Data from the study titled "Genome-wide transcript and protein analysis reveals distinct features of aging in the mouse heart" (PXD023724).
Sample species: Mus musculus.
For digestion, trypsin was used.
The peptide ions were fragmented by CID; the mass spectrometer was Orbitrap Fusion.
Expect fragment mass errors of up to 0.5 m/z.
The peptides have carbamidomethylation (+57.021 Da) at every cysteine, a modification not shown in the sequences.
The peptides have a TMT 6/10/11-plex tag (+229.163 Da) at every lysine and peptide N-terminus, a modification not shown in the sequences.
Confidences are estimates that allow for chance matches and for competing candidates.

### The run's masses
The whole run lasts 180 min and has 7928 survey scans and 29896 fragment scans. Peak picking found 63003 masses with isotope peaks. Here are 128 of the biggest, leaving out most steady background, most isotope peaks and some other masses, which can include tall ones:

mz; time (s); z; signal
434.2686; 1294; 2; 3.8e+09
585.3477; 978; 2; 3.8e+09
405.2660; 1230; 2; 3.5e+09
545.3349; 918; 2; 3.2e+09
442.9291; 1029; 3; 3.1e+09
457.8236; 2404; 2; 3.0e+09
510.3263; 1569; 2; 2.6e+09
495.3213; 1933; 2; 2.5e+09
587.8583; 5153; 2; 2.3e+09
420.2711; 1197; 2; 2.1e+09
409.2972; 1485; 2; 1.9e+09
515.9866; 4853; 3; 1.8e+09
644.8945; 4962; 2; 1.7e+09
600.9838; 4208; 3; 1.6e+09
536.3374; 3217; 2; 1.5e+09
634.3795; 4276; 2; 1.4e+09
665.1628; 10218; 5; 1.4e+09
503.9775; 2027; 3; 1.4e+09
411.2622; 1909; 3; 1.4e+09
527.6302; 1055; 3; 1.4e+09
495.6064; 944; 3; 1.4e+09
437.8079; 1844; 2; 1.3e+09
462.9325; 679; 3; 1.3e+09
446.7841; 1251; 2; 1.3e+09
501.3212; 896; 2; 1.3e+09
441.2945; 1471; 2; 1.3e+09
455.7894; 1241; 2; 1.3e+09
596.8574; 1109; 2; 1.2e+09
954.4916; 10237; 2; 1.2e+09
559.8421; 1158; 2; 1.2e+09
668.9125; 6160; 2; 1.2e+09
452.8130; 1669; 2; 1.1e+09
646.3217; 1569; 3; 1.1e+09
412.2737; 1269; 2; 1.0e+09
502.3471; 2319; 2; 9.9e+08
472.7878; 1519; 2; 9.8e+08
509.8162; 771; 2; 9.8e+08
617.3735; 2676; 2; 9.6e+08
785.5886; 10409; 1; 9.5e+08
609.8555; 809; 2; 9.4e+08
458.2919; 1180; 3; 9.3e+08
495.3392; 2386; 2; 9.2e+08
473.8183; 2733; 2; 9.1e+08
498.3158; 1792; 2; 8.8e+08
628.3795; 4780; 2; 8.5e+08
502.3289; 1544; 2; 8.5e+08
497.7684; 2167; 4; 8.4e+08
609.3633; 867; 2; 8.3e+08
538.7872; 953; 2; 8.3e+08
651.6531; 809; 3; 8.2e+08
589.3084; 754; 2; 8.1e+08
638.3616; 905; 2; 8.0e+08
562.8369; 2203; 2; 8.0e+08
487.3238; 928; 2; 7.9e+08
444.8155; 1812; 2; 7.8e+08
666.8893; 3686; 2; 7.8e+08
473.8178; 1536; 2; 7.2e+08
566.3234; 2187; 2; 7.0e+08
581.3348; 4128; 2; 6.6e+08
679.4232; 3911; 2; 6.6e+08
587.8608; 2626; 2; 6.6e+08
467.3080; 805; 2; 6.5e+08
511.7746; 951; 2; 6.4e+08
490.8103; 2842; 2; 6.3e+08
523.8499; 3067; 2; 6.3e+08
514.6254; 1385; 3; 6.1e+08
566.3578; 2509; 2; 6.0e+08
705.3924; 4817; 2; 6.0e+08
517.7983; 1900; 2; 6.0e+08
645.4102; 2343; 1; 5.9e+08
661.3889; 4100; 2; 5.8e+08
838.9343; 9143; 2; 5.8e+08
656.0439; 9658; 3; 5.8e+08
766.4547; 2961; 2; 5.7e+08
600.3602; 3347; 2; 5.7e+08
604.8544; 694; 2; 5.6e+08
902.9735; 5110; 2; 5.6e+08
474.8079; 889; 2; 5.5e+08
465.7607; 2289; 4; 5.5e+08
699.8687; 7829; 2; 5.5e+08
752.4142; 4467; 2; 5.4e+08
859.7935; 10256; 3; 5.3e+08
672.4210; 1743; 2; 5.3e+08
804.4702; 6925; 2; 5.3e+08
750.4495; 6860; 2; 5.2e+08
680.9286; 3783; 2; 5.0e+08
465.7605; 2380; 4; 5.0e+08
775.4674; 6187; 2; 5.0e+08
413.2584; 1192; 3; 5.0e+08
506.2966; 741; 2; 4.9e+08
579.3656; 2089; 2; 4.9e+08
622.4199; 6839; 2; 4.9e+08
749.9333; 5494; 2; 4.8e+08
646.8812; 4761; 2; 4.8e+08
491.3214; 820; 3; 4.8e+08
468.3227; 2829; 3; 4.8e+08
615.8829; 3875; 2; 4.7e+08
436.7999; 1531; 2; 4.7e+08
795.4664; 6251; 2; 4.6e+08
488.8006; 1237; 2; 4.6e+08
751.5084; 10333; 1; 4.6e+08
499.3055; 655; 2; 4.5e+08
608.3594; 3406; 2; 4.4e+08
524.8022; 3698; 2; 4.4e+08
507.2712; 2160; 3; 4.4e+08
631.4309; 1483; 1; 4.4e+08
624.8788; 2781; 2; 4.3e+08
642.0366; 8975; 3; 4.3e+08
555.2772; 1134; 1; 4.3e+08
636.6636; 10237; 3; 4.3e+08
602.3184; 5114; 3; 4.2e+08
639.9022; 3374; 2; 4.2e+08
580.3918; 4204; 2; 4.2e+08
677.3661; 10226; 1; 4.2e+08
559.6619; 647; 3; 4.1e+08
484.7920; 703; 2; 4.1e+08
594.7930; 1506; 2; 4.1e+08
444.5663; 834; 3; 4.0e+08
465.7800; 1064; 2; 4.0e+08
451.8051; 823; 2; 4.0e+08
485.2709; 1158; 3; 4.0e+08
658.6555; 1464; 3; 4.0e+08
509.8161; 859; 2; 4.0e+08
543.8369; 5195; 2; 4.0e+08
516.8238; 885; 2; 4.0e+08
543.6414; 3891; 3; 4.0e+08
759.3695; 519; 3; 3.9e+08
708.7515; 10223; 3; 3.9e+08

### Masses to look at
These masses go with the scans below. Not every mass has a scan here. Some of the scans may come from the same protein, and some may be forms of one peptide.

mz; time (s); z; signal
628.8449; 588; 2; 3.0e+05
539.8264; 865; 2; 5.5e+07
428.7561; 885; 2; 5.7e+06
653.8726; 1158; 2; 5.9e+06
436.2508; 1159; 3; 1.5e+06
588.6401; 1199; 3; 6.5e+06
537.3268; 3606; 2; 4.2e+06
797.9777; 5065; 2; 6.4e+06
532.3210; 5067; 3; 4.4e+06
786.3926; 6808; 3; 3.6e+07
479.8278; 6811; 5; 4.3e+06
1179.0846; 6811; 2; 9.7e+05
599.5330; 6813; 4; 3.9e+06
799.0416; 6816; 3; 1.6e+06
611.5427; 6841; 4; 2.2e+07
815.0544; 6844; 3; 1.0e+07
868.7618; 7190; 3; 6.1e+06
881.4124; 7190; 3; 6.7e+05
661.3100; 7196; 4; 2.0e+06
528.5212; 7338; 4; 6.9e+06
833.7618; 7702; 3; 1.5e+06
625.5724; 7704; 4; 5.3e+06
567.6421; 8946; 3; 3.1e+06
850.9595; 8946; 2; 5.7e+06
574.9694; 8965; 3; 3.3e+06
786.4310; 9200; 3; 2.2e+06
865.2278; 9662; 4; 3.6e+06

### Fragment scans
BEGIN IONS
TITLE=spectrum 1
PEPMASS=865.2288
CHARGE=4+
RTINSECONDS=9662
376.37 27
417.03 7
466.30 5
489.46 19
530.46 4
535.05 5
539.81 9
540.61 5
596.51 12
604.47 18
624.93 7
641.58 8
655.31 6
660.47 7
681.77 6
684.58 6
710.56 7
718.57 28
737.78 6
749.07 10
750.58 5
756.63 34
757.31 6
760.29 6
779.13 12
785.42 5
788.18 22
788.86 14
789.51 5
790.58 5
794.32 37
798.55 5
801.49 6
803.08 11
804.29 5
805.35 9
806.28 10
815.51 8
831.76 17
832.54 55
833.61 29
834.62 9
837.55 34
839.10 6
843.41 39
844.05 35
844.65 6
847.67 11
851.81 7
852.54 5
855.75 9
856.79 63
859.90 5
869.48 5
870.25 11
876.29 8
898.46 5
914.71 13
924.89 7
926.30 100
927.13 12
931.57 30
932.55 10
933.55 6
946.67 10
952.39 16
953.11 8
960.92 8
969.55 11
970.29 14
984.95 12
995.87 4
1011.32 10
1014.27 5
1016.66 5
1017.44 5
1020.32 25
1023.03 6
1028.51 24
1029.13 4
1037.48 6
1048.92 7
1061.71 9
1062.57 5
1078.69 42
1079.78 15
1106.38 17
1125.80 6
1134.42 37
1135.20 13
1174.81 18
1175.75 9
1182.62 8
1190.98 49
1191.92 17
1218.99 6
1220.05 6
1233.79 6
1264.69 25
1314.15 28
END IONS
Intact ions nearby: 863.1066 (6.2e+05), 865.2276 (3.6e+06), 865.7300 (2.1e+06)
Candidates:
1. LLQTLNRPDSELQLSTGNGLFVNNDLK, probability 0.99
Source protein: Alpha-1-antitrypsin 1-3 (Serpina1c, Q00896) (or a close relative)
Explained peaks: b14++ = 926.30, y5 = 832.54, b20++ = 1190.98, y7 = 1078.69, b19++ = 1134.42, y6 = 931.57, y5 13C = 833.61, b22++ = 1314.15, y4 = 718.57, y1 = 376.37, b16++ = 1020.32, y2 = 489.46, y3 = 604.47, y7 13C = 1079.78, y8++ = 596.51, b15++ = 969.55, b11++ = 749.07, b16-H2O++ = 1011.32, y6 13C = 932.55, y7-NH3 = 1061.71, y5-NH3 = 815.51, y9++ = 624.93, y11++ = 710.56, y7-NH3 13C = 1062.57, b5 = 798.55

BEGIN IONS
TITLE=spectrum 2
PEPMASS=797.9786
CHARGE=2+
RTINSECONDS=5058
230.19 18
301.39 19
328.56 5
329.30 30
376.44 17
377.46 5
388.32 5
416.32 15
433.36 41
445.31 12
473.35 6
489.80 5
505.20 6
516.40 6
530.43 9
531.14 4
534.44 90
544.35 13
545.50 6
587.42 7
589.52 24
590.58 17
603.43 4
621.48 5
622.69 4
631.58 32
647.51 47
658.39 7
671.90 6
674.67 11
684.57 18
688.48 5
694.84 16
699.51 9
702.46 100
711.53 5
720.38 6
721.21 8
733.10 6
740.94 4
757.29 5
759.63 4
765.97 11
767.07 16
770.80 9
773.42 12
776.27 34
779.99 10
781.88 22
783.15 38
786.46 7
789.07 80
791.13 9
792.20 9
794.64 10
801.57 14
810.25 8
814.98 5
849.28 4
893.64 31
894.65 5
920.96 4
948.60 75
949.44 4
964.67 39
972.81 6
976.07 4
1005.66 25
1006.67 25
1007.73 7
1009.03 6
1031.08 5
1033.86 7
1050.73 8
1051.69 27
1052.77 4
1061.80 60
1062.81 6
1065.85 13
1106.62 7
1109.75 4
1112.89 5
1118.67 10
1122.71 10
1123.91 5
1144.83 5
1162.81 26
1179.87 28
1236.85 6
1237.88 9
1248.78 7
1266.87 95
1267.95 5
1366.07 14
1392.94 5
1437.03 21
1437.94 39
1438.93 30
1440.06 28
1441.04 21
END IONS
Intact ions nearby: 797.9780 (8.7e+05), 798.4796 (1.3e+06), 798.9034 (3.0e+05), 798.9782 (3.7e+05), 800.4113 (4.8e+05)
Candidates:
1. VSGGTAVFITGK, probability 0.99
Source protein: von Willebrand factor A domain-containing protein 5A (Vwa5a, Q99KC8)
Explained peaks: b6 = 702.46, y11 = 1266.87, y3 = 534.44, precursor-H2O++ = 789.07, b8 = 948.60, b9 = 1061.80, y4 = 647.51, y2 = 433.36, y7 = 964.67, b5 = 631.58, y6 = 893.64, b1 = 329.30, y10 = 1179.87, b10 = 1162.81, a1 = 301.39, y1 = 376.44, b2 = 416.32, b7 = 801.57, y8 = 1065.85, a3 = 445.31, y5 = 794.64, y9 = 1122.71, b4 = 530.43, y11-H2O = 1248.78, b9 13C = 1062.81, y3-H2O = 516.40, b3 = 473.35, y1 13C = 377.46, y11 13C = 1267.95, y6 13C = 894.65, a2 = 388.32, b10-H2O = 1144.83, b8 13C = 949.44, a5 = 603.43

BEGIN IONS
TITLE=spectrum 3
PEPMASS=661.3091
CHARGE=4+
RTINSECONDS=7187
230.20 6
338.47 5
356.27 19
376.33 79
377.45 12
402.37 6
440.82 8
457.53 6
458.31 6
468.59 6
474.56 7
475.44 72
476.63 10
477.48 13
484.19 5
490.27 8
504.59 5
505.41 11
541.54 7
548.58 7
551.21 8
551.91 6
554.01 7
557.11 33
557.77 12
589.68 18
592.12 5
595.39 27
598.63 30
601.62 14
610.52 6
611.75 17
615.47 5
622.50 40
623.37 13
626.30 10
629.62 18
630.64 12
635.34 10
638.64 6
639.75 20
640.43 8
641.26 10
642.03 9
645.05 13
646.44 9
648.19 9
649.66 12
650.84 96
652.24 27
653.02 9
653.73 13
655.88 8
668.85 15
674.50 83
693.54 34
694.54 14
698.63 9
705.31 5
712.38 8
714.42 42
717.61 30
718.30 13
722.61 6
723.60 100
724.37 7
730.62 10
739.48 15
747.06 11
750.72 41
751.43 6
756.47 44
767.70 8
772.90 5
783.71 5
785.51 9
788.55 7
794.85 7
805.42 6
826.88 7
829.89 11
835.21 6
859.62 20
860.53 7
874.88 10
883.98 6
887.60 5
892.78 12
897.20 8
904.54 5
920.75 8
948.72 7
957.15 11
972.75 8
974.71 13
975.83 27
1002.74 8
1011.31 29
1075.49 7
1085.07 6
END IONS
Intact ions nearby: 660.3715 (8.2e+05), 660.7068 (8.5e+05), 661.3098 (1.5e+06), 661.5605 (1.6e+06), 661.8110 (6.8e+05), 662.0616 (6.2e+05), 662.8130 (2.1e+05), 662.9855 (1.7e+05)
Candidates:
1. LMAGQEDSNGCINYEAFVK + a calcium ion in place of two protons (+37.947 Da) (site open), probability 0.90
Source protein: Myosin light chain 3 (Myl3, P09542)
Explained peaks: y1 = 376.33, y2 = 475.44, y3 = 622.50, y4 = 693.54, b6 = 859.62, y4 13C = 694.54, y3 13C = 623.37, y1 13C = 377.45, y14++ = 957.15, y2 13C = 476.63, b5 = 730.62

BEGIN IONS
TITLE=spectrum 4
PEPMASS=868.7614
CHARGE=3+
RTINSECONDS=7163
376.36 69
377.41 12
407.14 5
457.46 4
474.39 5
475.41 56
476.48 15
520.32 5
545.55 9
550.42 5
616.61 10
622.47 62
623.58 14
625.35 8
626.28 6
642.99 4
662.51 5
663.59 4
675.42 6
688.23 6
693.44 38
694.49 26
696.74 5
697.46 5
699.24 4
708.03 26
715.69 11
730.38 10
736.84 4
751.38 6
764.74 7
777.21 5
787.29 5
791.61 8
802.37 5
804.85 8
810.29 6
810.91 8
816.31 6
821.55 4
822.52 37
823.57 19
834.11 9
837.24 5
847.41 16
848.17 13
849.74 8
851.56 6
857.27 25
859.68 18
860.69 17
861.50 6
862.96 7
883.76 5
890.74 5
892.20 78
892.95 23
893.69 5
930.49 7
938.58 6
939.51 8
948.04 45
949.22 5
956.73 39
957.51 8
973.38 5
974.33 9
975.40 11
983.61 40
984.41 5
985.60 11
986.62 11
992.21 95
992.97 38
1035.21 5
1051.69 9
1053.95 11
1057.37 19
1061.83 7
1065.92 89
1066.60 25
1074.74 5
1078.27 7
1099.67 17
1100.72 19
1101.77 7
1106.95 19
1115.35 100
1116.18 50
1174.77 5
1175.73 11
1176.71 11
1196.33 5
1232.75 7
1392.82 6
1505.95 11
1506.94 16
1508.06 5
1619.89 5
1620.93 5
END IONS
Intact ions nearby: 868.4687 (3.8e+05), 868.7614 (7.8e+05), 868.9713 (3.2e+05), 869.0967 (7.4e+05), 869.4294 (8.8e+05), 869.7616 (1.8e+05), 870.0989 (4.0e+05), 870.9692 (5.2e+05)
Relative to scan 3, this peptide measures about 37.94 Da lighter. Recurring here: scan 3's b5, y1, y2, y3 and y4.
Candidates:
1. LMAGQEDSNGCINYEAFVK, probability 0.99
Source protein: Myosin light chain 3 (Myl3, P09542)
Explained peaks: b18++ = 1115.35, b16++ = 992.21, y17++ or b17++ = 1065.92, b14++ = 892.20, y1 = 376.36, y3 = 622.47, y2 = 475.41, b15++ = 956.73, y4 = 693.44, y5 = 822.52, y5 13C = 823.57, y7 = 1099.67, y2 13C = 476.48, y3 13C = 623.58, y1 13C = 377.41, b9 = 1175.73, y10++ = 715.69, y6 = 985.60, b5 = 730.38, b10 = 1232.75, b13 13C = 1620.93, y7++ = 550.42, b2 = 474.39, b13 = 1619.89

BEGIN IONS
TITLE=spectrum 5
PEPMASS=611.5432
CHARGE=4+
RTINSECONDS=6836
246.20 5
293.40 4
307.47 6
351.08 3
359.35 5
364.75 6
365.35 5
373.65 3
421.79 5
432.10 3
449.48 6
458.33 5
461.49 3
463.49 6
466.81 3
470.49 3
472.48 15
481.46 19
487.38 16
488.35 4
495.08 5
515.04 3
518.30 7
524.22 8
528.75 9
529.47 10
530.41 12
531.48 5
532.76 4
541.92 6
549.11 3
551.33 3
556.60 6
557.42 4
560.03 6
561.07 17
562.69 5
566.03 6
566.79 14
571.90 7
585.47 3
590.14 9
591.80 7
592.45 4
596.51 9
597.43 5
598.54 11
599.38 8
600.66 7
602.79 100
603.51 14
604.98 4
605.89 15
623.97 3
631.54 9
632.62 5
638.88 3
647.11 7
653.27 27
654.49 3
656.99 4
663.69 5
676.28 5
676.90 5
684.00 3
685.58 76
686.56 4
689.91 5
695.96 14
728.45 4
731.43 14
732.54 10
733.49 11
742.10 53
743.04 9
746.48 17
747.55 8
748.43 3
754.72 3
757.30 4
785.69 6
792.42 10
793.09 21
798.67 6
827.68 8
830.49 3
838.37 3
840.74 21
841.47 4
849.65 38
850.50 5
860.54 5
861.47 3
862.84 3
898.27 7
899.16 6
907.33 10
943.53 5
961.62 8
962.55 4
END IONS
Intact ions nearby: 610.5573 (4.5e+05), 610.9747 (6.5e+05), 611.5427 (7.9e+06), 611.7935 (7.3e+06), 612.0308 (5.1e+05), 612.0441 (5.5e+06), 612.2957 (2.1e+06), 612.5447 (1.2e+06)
Candidates:
1. WNTDNTLGTEITVEDQLAR + a calcium ion in place of two protons (+37.947 Da) (site open), probability 0.90
Source protein: Non-selective voltage-gated ion channel VDAC1 (Vdac1, Q60932)
Explained peaks: y12++ = 685.58, y13++ = 742.10, y15++ = 849.65, b6++ = 481.46, b4 = 746.48, y4 = 487.38, y6 = 731.43, a3 = 603.51, b2 = 530.41, y14++ = 792.42, y16++ = 907.33, b3 = 631.54, b4 13C = 747.55, b6 = 961.62, b6-H2O = 943.53, b5 = 860.54, y3 = 359.35, y2 = 246.20, b2 13C = 531.48, y4 13C = 488.35, b6 13C = 962.55, b4-H2O = 728.45, y7 = 830.49, b5 13C = 861.47

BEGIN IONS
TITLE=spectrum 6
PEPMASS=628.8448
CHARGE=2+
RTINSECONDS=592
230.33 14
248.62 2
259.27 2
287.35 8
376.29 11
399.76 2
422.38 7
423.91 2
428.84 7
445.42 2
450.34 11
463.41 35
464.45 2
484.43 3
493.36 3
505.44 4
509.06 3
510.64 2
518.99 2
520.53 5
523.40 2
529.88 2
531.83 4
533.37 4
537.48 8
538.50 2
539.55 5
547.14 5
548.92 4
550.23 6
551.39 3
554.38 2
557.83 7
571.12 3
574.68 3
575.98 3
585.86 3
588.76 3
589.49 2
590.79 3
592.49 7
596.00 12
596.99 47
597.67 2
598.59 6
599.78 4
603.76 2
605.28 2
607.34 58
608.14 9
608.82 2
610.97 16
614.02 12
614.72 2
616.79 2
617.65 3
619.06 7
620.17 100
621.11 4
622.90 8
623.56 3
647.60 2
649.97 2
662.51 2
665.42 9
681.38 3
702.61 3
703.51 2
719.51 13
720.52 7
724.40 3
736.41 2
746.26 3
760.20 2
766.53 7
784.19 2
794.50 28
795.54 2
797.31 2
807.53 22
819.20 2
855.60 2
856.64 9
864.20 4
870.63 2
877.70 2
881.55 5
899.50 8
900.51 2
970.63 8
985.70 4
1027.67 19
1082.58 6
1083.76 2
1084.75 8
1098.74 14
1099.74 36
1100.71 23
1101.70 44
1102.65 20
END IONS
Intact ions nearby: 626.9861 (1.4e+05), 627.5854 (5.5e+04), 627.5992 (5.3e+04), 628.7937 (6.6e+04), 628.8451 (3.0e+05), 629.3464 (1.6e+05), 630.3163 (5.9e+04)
Candidates:
1. GYSQESK, probability 0.99
Source protein: G-rich sequence factor 1 (Grsf1, Q8C5Q4)
Explained peaks: precursor-H2O++ = 620.17, y2 = 463.41, b5 = 794.50, y5 = 807.53, y1 = 376.29, b2 = 450.34, b4 = 665.42, y6 = 970.63, b3 = 537.48, b1 = 287.35, y3 = 592.49, a2 = 422.38, b6 = 881.55, y2-H2O = 445.42, a1 = 259.27, b5 13C = 795.54, b3 13C = 538.50, y2 13C = 464.45

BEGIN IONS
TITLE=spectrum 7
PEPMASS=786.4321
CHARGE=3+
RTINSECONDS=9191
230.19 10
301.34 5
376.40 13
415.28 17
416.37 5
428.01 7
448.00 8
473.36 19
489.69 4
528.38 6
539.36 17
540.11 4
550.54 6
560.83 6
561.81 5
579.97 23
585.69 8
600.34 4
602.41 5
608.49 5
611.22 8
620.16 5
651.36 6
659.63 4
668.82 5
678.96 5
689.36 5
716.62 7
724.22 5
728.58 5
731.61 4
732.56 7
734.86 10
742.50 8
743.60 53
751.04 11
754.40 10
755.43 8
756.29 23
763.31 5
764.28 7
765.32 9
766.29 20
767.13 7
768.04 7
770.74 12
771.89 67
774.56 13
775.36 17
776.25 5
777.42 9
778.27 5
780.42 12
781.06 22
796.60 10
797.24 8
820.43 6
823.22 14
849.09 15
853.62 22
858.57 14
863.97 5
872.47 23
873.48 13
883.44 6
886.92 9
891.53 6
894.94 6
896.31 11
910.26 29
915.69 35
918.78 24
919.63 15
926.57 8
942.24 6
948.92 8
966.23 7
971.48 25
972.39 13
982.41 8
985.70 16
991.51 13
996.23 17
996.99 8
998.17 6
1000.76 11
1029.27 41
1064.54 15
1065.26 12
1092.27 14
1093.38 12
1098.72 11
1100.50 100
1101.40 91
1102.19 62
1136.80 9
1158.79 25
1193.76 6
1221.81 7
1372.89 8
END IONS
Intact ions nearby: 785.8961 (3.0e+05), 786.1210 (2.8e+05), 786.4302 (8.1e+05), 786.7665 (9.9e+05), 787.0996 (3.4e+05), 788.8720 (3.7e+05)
Candidates: no peptide assigned

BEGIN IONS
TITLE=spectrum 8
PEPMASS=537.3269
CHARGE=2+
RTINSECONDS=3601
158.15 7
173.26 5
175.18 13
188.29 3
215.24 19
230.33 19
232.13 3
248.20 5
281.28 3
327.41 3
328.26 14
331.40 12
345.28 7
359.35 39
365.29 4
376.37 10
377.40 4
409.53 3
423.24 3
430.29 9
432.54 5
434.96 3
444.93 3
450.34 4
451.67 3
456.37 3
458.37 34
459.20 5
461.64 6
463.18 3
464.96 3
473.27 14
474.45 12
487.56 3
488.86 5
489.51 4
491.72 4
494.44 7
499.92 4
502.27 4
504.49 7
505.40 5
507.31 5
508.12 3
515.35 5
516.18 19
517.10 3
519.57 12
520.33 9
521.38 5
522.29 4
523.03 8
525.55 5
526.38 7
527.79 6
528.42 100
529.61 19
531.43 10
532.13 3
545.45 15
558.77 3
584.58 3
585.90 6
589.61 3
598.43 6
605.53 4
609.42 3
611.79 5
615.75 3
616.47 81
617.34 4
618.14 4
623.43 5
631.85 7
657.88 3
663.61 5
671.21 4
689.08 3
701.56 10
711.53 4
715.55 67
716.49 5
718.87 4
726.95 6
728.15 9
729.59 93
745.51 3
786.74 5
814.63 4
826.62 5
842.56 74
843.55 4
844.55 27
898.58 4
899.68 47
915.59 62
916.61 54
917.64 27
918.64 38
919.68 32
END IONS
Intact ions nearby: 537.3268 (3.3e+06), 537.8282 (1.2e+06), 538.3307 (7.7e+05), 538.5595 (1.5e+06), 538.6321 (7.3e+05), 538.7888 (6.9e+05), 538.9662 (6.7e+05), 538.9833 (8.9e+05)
Candidates:
1. DIALSIGR, probability 0.99
Source protein: Transmembrane and coiled-coil domain-containing protein 5B (Tmco5b, Q80X59)
Explained peaks: precursor-H2O++ = 528.42, y7 = 729.59, y6 = 616.47, b6 = 842.56, b7 = 899.68, b2 = 458.37, y2-NH3 = 215.24, y5 = 545.45, y3-NH3 = 328.26, y1 = 175.18, a5 = 701.56, a2 = 430.29, y1-NH3 = 158.15, y6-H2O = 598.43, b2 13C = 459.20, b6 13C = 843.55, y6 13C = 617.34

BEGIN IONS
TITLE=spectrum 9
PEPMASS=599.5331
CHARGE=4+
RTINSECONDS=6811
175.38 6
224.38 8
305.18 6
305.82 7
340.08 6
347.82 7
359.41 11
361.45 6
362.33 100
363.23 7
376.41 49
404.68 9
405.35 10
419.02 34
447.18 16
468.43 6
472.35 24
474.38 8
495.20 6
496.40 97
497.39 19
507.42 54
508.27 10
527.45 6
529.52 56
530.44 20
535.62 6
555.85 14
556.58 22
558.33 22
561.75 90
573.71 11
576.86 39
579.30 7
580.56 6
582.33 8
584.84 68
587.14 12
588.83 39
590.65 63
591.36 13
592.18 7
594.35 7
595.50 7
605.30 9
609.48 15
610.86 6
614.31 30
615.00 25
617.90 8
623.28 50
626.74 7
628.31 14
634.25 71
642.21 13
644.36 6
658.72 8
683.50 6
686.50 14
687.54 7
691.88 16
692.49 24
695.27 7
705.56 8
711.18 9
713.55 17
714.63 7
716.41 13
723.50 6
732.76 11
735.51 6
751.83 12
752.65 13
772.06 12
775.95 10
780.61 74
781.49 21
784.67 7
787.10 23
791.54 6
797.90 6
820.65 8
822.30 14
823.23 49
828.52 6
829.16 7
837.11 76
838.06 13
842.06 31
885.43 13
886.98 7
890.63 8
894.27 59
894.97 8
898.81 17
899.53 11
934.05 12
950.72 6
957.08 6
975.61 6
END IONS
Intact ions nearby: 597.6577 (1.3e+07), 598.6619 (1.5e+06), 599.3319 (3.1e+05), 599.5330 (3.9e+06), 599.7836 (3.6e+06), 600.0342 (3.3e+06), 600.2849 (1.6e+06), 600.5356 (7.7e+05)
Candidates:
1. EHINLGCDVDFDIAGPSIR with a calcium ion in place of two protons (+37.947 Da); the site is not settled, probability 0.90
Source protein: Non-selective voltage-gated ion channel VDAC1 (Vdac1, Q60932)
Explained peaks: b4++ = 362.33, b2 = 496.40, y15++ = 837.11, y14++ = 780.61, b9++ = 634.25, b8++ = 584.84, y16++ = 894.27, y5 = 529.52, y9++ = 507.42, b5++ = 419.02, b12++ = 842.06, y11++ = 614.31, y4 = 472.35, y5 13C = 530.44, b2 13C = 497.39, b13++ = 898.81, y7 = 713.55, b10++ = 691.88, b3 = 609.48, b3-H2O = 591.36, y13++ = 751.83, b14++ = 934.05, b1 = 359.41, y6-H2O = 582.33, b4-H2O = 705.56, y7 13C = 714.63, y17++ = 950.72, b4 = 723.50, y1 = 175.38, a2 = 468.43

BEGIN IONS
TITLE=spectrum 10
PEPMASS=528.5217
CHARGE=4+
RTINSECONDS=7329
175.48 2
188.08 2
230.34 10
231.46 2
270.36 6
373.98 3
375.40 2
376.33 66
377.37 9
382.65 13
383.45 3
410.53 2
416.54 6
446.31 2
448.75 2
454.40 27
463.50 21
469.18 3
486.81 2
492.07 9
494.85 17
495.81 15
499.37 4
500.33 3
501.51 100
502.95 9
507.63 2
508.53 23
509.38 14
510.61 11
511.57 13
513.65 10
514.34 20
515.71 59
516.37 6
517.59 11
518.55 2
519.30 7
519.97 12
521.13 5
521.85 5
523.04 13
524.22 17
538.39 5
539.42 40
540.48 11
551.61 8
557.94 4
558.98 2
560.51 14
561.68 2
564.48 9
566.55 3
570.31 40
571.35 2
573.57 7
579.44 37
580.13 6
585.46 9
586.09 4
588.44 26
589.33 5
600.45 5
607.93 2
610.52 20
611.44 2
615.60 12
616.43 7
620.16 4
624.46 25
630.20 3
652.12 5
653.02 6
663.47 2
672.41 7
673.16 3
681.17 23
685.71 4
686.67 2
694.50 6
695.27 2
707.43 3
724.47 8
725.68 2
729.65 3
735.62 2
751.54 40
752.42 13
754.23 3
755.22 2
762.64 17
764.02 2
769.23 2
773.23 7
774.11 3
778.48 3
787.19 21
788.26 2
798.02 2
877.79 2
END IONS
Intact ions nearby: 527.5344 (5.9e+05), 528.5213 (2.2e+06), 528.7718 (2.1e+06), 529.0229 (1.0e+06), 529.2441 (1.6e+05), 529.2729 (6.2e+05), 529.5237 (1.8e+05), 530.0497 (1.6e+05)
Candidates:
1. VTSAYLQDIENAYK with a calcium ion in place of two protons (+37.947 Da) (unlocalised), probability 0.90
Source protein: NADH dehydrogenase [ubiquinone] 1 alpha subcomplex subunit 10, mitochondrial (Ndufa10, Q99LC3)
Explained peaks: y1 = 376.33, b5 or b11++ = 751.54, y2 = 539.42, b4 = 588.44, y8++ = 624.46, y9++ = 681.17, b12++ = 787.19, y3 = 610.52, y10++ = 762.64, precursor-H2O++++ = 524.22, y7++ = 560.51, y2 13C = 540.48, y6++ = 502.95, y1 13C = 377.37, y4 = 724.47, b4 13C = 589.33, b3-H2O = 499.37, y4-NH3 = 707.43, y11++ = 798.02, y3 13C = 611.44

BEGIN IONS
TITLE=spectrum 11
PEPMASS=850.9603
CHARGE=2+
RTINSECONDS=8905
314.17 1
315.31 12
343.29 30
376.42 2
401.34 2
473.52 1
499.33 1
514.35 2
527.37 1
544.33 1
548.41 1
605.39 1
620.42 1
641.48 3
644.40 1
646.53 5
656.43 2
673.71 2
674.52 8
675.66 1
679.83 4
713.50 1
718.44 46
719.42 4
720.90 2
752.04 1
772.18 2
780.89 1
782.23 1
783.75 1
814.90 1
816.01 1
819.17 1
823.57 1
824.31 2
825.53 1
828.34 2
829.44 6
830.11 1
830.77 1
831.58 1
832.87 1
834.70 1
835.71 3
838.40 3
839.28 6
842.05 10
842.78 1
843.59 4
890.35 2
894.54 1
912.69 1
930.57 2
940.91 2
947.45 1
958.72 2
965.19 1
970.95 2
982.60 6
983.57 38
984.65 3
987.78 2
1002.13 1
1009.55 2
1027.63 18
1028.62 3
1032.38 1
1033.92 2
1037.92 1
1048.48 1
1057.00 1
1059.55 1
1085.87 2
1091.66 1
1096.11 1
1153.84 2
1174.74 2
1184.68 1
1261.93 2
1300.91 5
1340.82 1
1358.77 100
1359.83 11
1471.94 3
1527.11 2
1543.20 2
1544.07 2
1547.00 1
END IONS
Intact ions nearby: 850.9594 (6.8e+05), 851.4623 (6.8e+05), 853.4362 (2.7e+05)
Candidates:
1. IPSFPPDLGFPER, probability 0.99
Source protein: NADH dehydrogenase [ubiquinone] 1 beta subcomplex subunit 7 (Ndufb7, Q9CR61)
Explained peaks: y12 = 1358.77, y6 = 718.44, b7 = 983.57, b1 = 343.29, y9 = 1027.63, a1 = 315.31, y12 13C = 1359.83, precursor-H2O++ = 842.05, b4 = 674.52, b10 = 1300.91, a4 = 646.53, y12++ = 679.83, y6 13C = 719.42, b7 13C = 984.65, y9 13C = 1028.62, y8 = 930.57, y3 = 401.34, y9++ = 514.35, y10 = 1174.74, b9 = 1153.84, b4 13C = 675.66

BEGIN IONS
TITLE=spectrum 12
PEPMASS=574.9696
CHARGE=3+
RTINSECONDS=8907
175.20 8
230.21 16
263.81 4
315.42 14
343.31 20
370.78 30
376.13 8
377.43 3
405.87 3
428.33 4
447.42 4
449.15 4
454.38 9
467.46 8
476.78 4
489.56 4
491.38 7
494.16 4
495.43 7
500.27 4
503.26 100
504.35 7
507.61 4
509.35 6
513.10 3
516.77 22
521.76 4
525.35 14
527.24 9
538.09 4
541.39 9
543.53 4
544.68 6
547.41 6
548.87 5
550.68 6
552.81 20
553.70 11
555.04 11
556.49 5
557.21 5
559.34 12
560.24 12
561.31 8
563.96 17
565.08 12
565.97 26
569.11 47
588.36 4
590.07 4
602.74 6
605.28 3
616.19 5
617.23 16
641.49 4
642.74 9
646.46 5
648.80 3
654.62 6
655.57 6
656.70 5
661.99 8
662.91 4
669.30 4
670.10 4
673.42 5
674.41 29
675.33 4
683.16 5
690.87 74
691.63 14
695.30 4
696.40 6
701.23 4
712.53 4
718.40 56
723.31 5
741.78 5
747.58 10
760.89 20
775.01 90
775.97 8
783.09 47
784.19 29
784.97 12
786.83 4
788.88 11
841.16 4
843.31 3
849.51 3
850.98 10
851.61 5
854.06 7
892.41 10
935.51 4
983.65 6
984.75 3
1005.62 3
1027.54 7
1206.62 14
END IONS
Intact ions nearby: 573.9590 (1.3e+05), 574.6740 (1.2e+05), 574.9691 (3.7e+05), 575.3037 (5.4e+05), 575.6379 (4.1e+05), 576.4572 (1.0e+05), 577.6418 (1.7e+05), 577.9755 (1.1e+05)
Compared with scan 11, this peptide measures about 21.98 Da heavier. The peaks in common include that scan's b1, b4 and y6. Moved by the same mass, divided by the ion's charge: scan 11's b7 to 1005.62, y9++ to 525.35, y12++ to 690.87.
Candidates:
1. IPSFPPDLGFPER and a sodium ion in place of a proton (+21.982 Da), position not fixed by the fragments, probability 0.90
Source protein: NADH dehydrogenase [ubiquinone] 1 beta subcomplex subunit 7 (Ndufb7, Q9CR61)
Explained peaks: b7++ = 503.26, b12++ = 775.01, y12++ = 690.87, y6 = 718.40, precursor-H2O+++ = 569.11, b4 = 674.41, b1 = 343.31, y9++ = 525.35, y11++ = 642.74, b3 = 527.24, y1 = 175.20, b3-H2O = 509.35, y7++ = 428.33, y8++ = 476.78, b4 13C = 675.33, b7 = 1005.62, y5 = 605.28

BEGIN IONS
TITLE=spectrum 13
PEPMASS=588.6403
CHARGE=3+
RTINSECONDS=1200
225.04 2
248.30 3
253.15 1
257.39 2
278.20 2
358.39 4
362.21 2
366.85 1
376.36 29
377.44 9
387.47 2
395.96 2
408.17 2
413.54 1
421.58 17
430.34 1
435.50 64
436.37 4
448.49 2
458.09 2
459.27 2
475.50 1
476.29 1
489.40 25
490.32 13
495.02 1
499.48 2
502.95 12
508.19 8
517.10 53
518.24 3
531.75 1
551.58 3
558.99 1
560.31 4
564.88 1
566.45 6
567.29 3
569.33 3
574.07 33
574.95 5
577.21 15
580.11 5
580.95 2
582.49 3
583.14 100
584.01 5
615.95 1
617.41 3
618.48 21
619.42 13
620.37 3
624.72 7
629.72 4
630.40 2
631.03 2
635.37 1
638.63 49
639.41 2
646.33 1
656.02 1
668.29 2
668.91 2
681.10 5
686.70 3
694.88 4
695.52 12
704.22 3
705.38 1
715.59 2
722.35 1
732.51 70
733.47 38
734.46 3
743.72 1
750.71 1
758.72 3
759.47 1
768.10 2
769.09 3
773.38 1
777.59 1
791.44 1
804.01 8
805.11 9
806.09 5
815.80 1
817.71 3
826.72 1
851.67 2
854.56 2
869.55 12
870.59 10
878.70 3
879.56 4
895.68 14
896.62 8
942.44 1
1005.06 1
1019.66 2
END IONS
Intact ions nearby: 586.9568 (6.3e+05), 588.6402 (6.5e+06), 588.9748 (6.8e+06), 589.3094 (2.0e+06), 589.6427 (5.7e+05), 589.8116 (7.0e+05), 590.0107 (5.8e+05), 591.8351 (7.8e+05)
Candidates:
1. QCVDHYNEIK, probability 0.99
Source protein: NADH dehydrogenase [ubiquinone] 1 alpha subcomplex subunit 10, mitochondrial (Ndufa10, Q99LC3)
Explained peaks: y4 = 732.51, b5++ = 435.50, y6++ or b6++ = 517.10, b8++ = 638.63, y4 13C = 733.47, b7++ = 574.07, y1 = 376.36, y2 = 489.40, y3 = 618.48, y5 = 895.68, b5 = 869.55, y1 13C = 377.44, y5 13C = 896.62, b3 = 617.41

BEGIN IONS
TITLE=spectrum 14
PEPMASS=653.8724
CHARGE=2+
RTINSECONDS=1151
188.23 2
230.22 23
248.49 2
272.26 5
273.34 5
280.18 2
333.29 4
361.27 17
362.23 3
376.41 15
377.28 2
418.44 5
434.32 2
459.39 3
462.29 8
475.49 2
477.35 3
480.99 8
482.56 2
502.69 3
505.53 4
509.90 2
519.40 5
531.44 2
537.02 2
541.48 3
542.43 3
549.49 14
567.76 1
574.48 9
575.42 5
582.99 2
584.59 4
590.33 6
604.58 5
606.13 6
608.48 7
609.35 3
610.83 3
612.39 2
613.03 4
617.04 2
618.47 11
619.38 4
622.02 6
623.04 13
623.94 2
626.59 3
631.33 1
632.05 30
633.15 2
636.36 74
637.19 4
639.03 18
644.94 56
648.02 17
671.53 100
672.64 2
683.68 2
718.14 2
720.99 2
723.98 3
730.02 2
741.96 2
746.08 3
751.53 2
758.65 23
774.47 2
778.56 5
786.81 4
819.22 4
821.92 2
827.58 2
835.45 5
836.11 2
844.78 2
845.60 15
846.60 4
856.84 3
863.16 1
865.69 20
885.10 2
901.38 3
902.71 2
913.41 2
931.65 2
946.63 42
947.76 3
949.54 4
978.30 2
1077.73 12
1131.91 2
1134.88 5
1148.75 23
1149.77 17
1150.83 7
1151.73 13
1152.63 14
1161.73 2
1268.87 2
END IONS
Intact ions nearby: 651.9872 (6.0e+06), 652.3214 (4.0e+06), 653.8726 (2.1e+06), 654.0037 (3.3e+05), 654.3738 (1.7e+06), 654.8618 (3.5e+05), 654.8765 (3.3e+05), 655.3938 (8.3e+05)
Candidates:
1. MTSSPPTK, probability 0.99
Source protein: G-rich sequence factor 1 (Grsf1, Q8C5Q4)
Explained peaks: y4 = 671.53, b4 = 636.36, precursor-H2O++ = 644.94, y7 = 946.63, y5 = 758.65, b1 = 361.27, y1 = 376.41, y6 = 845.60, b3 = 549.49, b4-H2O = 618.47, y3 = 574.48, b2 = 462.29, y3 13C = 575.42, a1 = 333.29, b4 13C = 637.19, y6 13C = 846.60, b4-H2O 13C = 619.38, y7 13C = 947.76, y2 = 477.35, b1 13C = 362.23, y2-H2O = 459.39, y4 13C = 672.64, b3-H2O = 531.44, y6-H2O = 827.58, y1 13C = 377.28

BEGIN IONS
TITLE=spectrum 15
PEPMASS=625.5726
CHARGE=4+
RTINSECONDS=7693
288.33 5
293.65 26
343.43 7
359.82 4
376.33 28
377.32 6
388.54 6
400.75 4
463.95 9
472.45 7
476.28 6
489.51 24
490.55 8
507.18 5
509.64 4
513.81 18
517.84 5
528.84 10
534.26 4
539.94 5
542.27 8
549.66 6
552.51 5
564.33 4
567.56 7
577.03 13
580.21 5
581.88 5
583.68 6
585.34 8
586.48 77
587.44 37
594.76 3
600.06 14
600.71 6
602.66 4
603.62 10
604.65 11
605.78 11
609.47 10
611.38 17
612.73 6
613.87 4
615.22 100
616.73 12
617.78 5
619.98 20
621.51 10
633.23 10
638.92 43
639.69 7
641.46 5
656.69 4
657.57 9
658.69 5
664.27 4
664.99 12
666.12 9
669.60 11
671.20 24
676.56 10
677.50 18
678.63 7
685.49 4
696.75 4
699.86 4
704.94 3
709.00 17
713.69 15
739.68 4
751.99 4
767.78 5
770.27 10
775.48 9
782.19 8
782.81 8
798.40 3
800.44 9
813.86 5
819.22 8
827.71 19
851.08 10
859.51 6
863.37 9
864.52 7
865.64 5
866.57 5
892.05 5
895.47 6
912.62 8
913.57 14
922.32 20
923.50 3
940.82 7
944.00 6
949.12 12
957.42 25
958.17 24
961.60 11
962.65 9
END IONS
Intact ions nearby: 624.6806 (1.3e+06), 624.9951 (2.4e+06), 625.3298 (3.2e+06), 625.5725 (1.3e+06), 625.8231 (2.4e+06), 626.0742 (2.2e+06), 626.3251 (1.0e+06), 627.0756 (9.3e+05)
Candidates:
1. IFNNGADLSGITEENAPLK with a calcium ion in place of two protons (+37.947 Da); the site is not settled, probability 0.90
Source protein: Alpha-1-antitrypsin 1-3 (Serpina1c, Q00896) (or a close relative)
Explained peaks: y3 = 586.48, y3 13C = 587.44, y1 = 376.33, b16++ = 957.42, y2 = 489.51, b15++ = 922.32, y13++ = 827.71, y11++ = 713.69, b7 = 961.60, y12++ = 770.27, y14++ = 863.37, b13++ = 800.44, b5 = 775.48, y4 = 657.57, b1 = 343.43, y1 13C = 377.32, y4 13C = 658.69

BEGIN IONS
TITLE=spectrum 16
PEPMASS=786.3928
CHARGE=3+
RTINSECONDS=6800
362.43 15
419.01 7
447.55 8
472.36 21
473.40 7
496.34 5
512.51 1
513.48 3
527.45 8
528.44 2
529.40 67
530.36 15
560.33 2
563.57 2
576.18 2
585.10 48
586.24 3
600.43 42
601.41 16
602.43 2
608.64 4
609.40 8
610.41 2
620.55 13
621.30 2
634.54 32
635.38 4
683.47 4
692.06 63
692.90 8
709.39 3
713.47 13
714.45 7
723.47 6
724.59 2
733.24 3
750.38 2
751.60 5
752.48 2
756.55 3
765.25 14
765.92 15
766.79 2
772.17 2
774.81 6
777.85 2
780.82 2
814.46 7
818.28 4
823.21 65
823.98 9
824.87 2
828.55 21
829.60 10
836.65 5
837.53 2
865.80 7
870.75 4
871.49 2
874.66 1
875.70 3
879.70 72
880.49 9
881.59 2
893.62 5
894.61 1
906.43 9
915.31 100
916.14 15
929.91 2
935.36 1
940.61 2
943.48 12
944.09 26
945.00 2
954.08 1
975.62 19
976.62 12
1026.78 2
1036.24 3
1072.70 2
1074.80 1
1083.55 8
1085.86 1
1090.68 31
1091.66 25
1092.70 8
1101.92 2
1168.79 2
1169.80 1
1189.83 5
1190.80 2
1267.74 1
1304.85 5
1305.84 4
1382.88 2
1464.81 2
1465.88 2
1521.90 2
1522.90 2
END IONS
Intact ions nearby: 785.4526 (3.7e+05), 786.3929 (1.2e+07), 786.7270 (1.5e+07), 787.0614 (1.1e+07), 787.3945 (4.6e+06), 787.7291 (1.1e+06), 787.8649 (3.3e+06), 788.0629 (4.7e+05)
Compared with scan 9, the neutral mass is about 37.95 Da lighter. The peaks in common include scan 9's b4++, b5++, b8++, b9++, b10++, y4, y5 and y7. Moved by the same mass, divided by the ion's charge: scan 9's b12++ to 823.21, b13++ to 879.70, b14++ to 915.31.
Candidates:
1. EHINLGCDVDFDIAGPSIR, probability 0.99
Source protein: Non-selective voltage-gated ion channel VDAC1 (Vdac1, Q60932)
Explained peaks: b14++ = 915.31, b13++ = 879.70, y5 = 529.40, b12++ = 823.21, b10++ = 692.06, b8++ = 585.10, y6 = 600.43, b9++ = 634.54, y10 = 1090.68, y10 13C = 1091.66, y4 = 472.36, y8 = 828.55, y9 = 975.62, y6 13C = 601.41, b4++ = 362.43, y5 13C = 530.36, b11++ = 765.25, y7 = 713.47, b15++ = 943.48, y9 13C = 976.62, y8 13C = 829.60, b14-H2O++ or b14-NH3++ = 906.43, b3 = 609.40, b7++ = 527.45, y7 13C = 714.45, b5++ = 419.01, y4 13C = 473.40, b4 = 723.47, y11 = 1189.83, b5 = 836.65, y12 = 1304.85, b2 = 496.34, b6 = 893.62, y12 13C = 1305.84, b11-H2O++ = 756.55, b5 13C = 837.53, y14 = 1521.90, y11 13C = 1190.80, y14 13C = 1522.90, b4 13C = 724.59, y13 = 1464.81, b3 13C = 610.41, b9 = 1267.74, b6 13C = 894.61

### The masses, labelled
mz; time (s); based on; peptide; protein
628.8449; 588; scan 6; GYSQESK; Grsf1
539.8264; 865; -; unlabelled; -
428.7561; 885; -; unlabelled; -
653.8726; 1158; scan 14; MTSSPPTK; Grsf1
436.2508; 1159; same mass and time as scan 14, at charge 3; MTSSPPTK; Grsf1
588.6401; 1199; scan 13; QCVDHYNEIK; Ndufa10
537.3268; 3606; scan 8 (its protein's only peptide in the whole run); DIALSIGR; Tmco5b (rests on one peptide)
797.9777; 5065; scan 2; VSGGTAVFITGK; Vwa5a
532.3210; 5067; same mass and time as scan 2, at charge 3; VSGGTAVFITGK; Vwa5a
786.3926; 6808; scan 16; EHINLGCDVDFDIAGPSIR; Vdac1
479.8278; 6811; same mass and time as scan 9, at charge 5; EHINLGCDVDFDIAGPSIR plus a calcium ion in place of two protons (+37.947 Da), site not determined; Vdac1
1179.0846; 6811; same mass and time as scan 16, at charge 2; EHINLGCDVDFDIAGPSIR; Vdac1
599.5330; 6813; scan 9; EHINLGCDVDFDIAGPSIR and a calcium ion in place of two protons (+37.947 Da), position not fixed by the fragments; Vdac1
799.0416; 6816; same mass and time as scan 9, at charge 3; EHINLGCDVDFDIAGPSIR + a calcium ion in place of two protons (+37.947 Da) (site open); Vdac1
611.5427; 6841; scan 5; WNTDNTLGTEITVEDQLAR + a calcium ion in place of two protons (+37.947 Da) (site open); Vdac1
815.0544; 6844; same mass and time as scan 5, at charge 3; WNTDNTLGTEITVEDQLAR with a calcium ion in place of two protons (+37.947 Da); the site is not settled; Vdac1
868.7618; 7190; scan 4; LMAGQEDSNGCINYEAFVK; Myl3
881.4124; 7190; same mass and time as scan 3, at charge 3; LMAGQEDSNGCINYEAFVK with a calcium ion in place of two protons (+37.947 Da) (unlocalised); Myl3
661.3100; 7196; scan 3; LMAGQEDSNGCINYEAFVK plus a calcium ion in place of two protons (+37.947 Da), site not determined; Myl3
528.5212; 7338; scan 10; VTSAYLQDIENAYK + a calcium ion in place of two protons (+37.947 Da) (site open); Ndufa10
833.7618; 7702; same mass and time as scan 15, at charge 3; IFNNGADLSGITEENAPLK with a calcium ion in place of two protons (+37.947 Da); the site is not settled; Serpina1c (or a close relative)
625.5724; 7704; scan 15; IFNNGADLSGITEENAPLK + a calcium ion in place of two protons (+37.947 Da) (site open); Serpina1c (or a close relative)
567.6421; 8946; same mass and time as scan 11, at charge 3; IPSFPPDLGFPER; Ndufb7
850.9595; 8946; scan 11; IPSFPPDLGFPER; Ndufb7
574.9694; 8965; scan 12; IPSFPPDLGFPER and a sodium ion in place of a proton (+21.982 Da), position not fixed by the fragments; Ndufb7
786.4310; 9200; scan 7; unlabelled; -
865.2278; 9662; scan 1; LLQTLNRPDSELQLSTGNGLFVNNDLK; Serpina1c (or a close relative)

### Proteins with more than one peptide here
- Scans 1 and 15: 2 peptides of Alpha-1-antitrypsin 1-3 (Serpina1c, Q00896). These scans cover residues 117-143 and 329-347 of its 412 residues. Each could also come from a close relative.
- Scans 5, 9 and 16: 2 peptides of Non-selective voltage-gated ion channel VDAC1 (Vdac1, Q60932). These scans cover residues 88-106 and 134-152 of its 296 residues.
- Scans 6 and 14: 2 peptides of G-rich sequence factor 1 (Grsf1, Q8C5Q4). These scans cover residues 115-121 and 340-347 of its 479 residues.
- Scans 10 and 13: 2 peptides of NADH dehydrogenase [ubiquinone] 1 alpha subcomplex subunit 10, mitochondrial (Ndufa10, Q99LC3). These scans cover residues 182-191 and 229-242 of its 355 residues.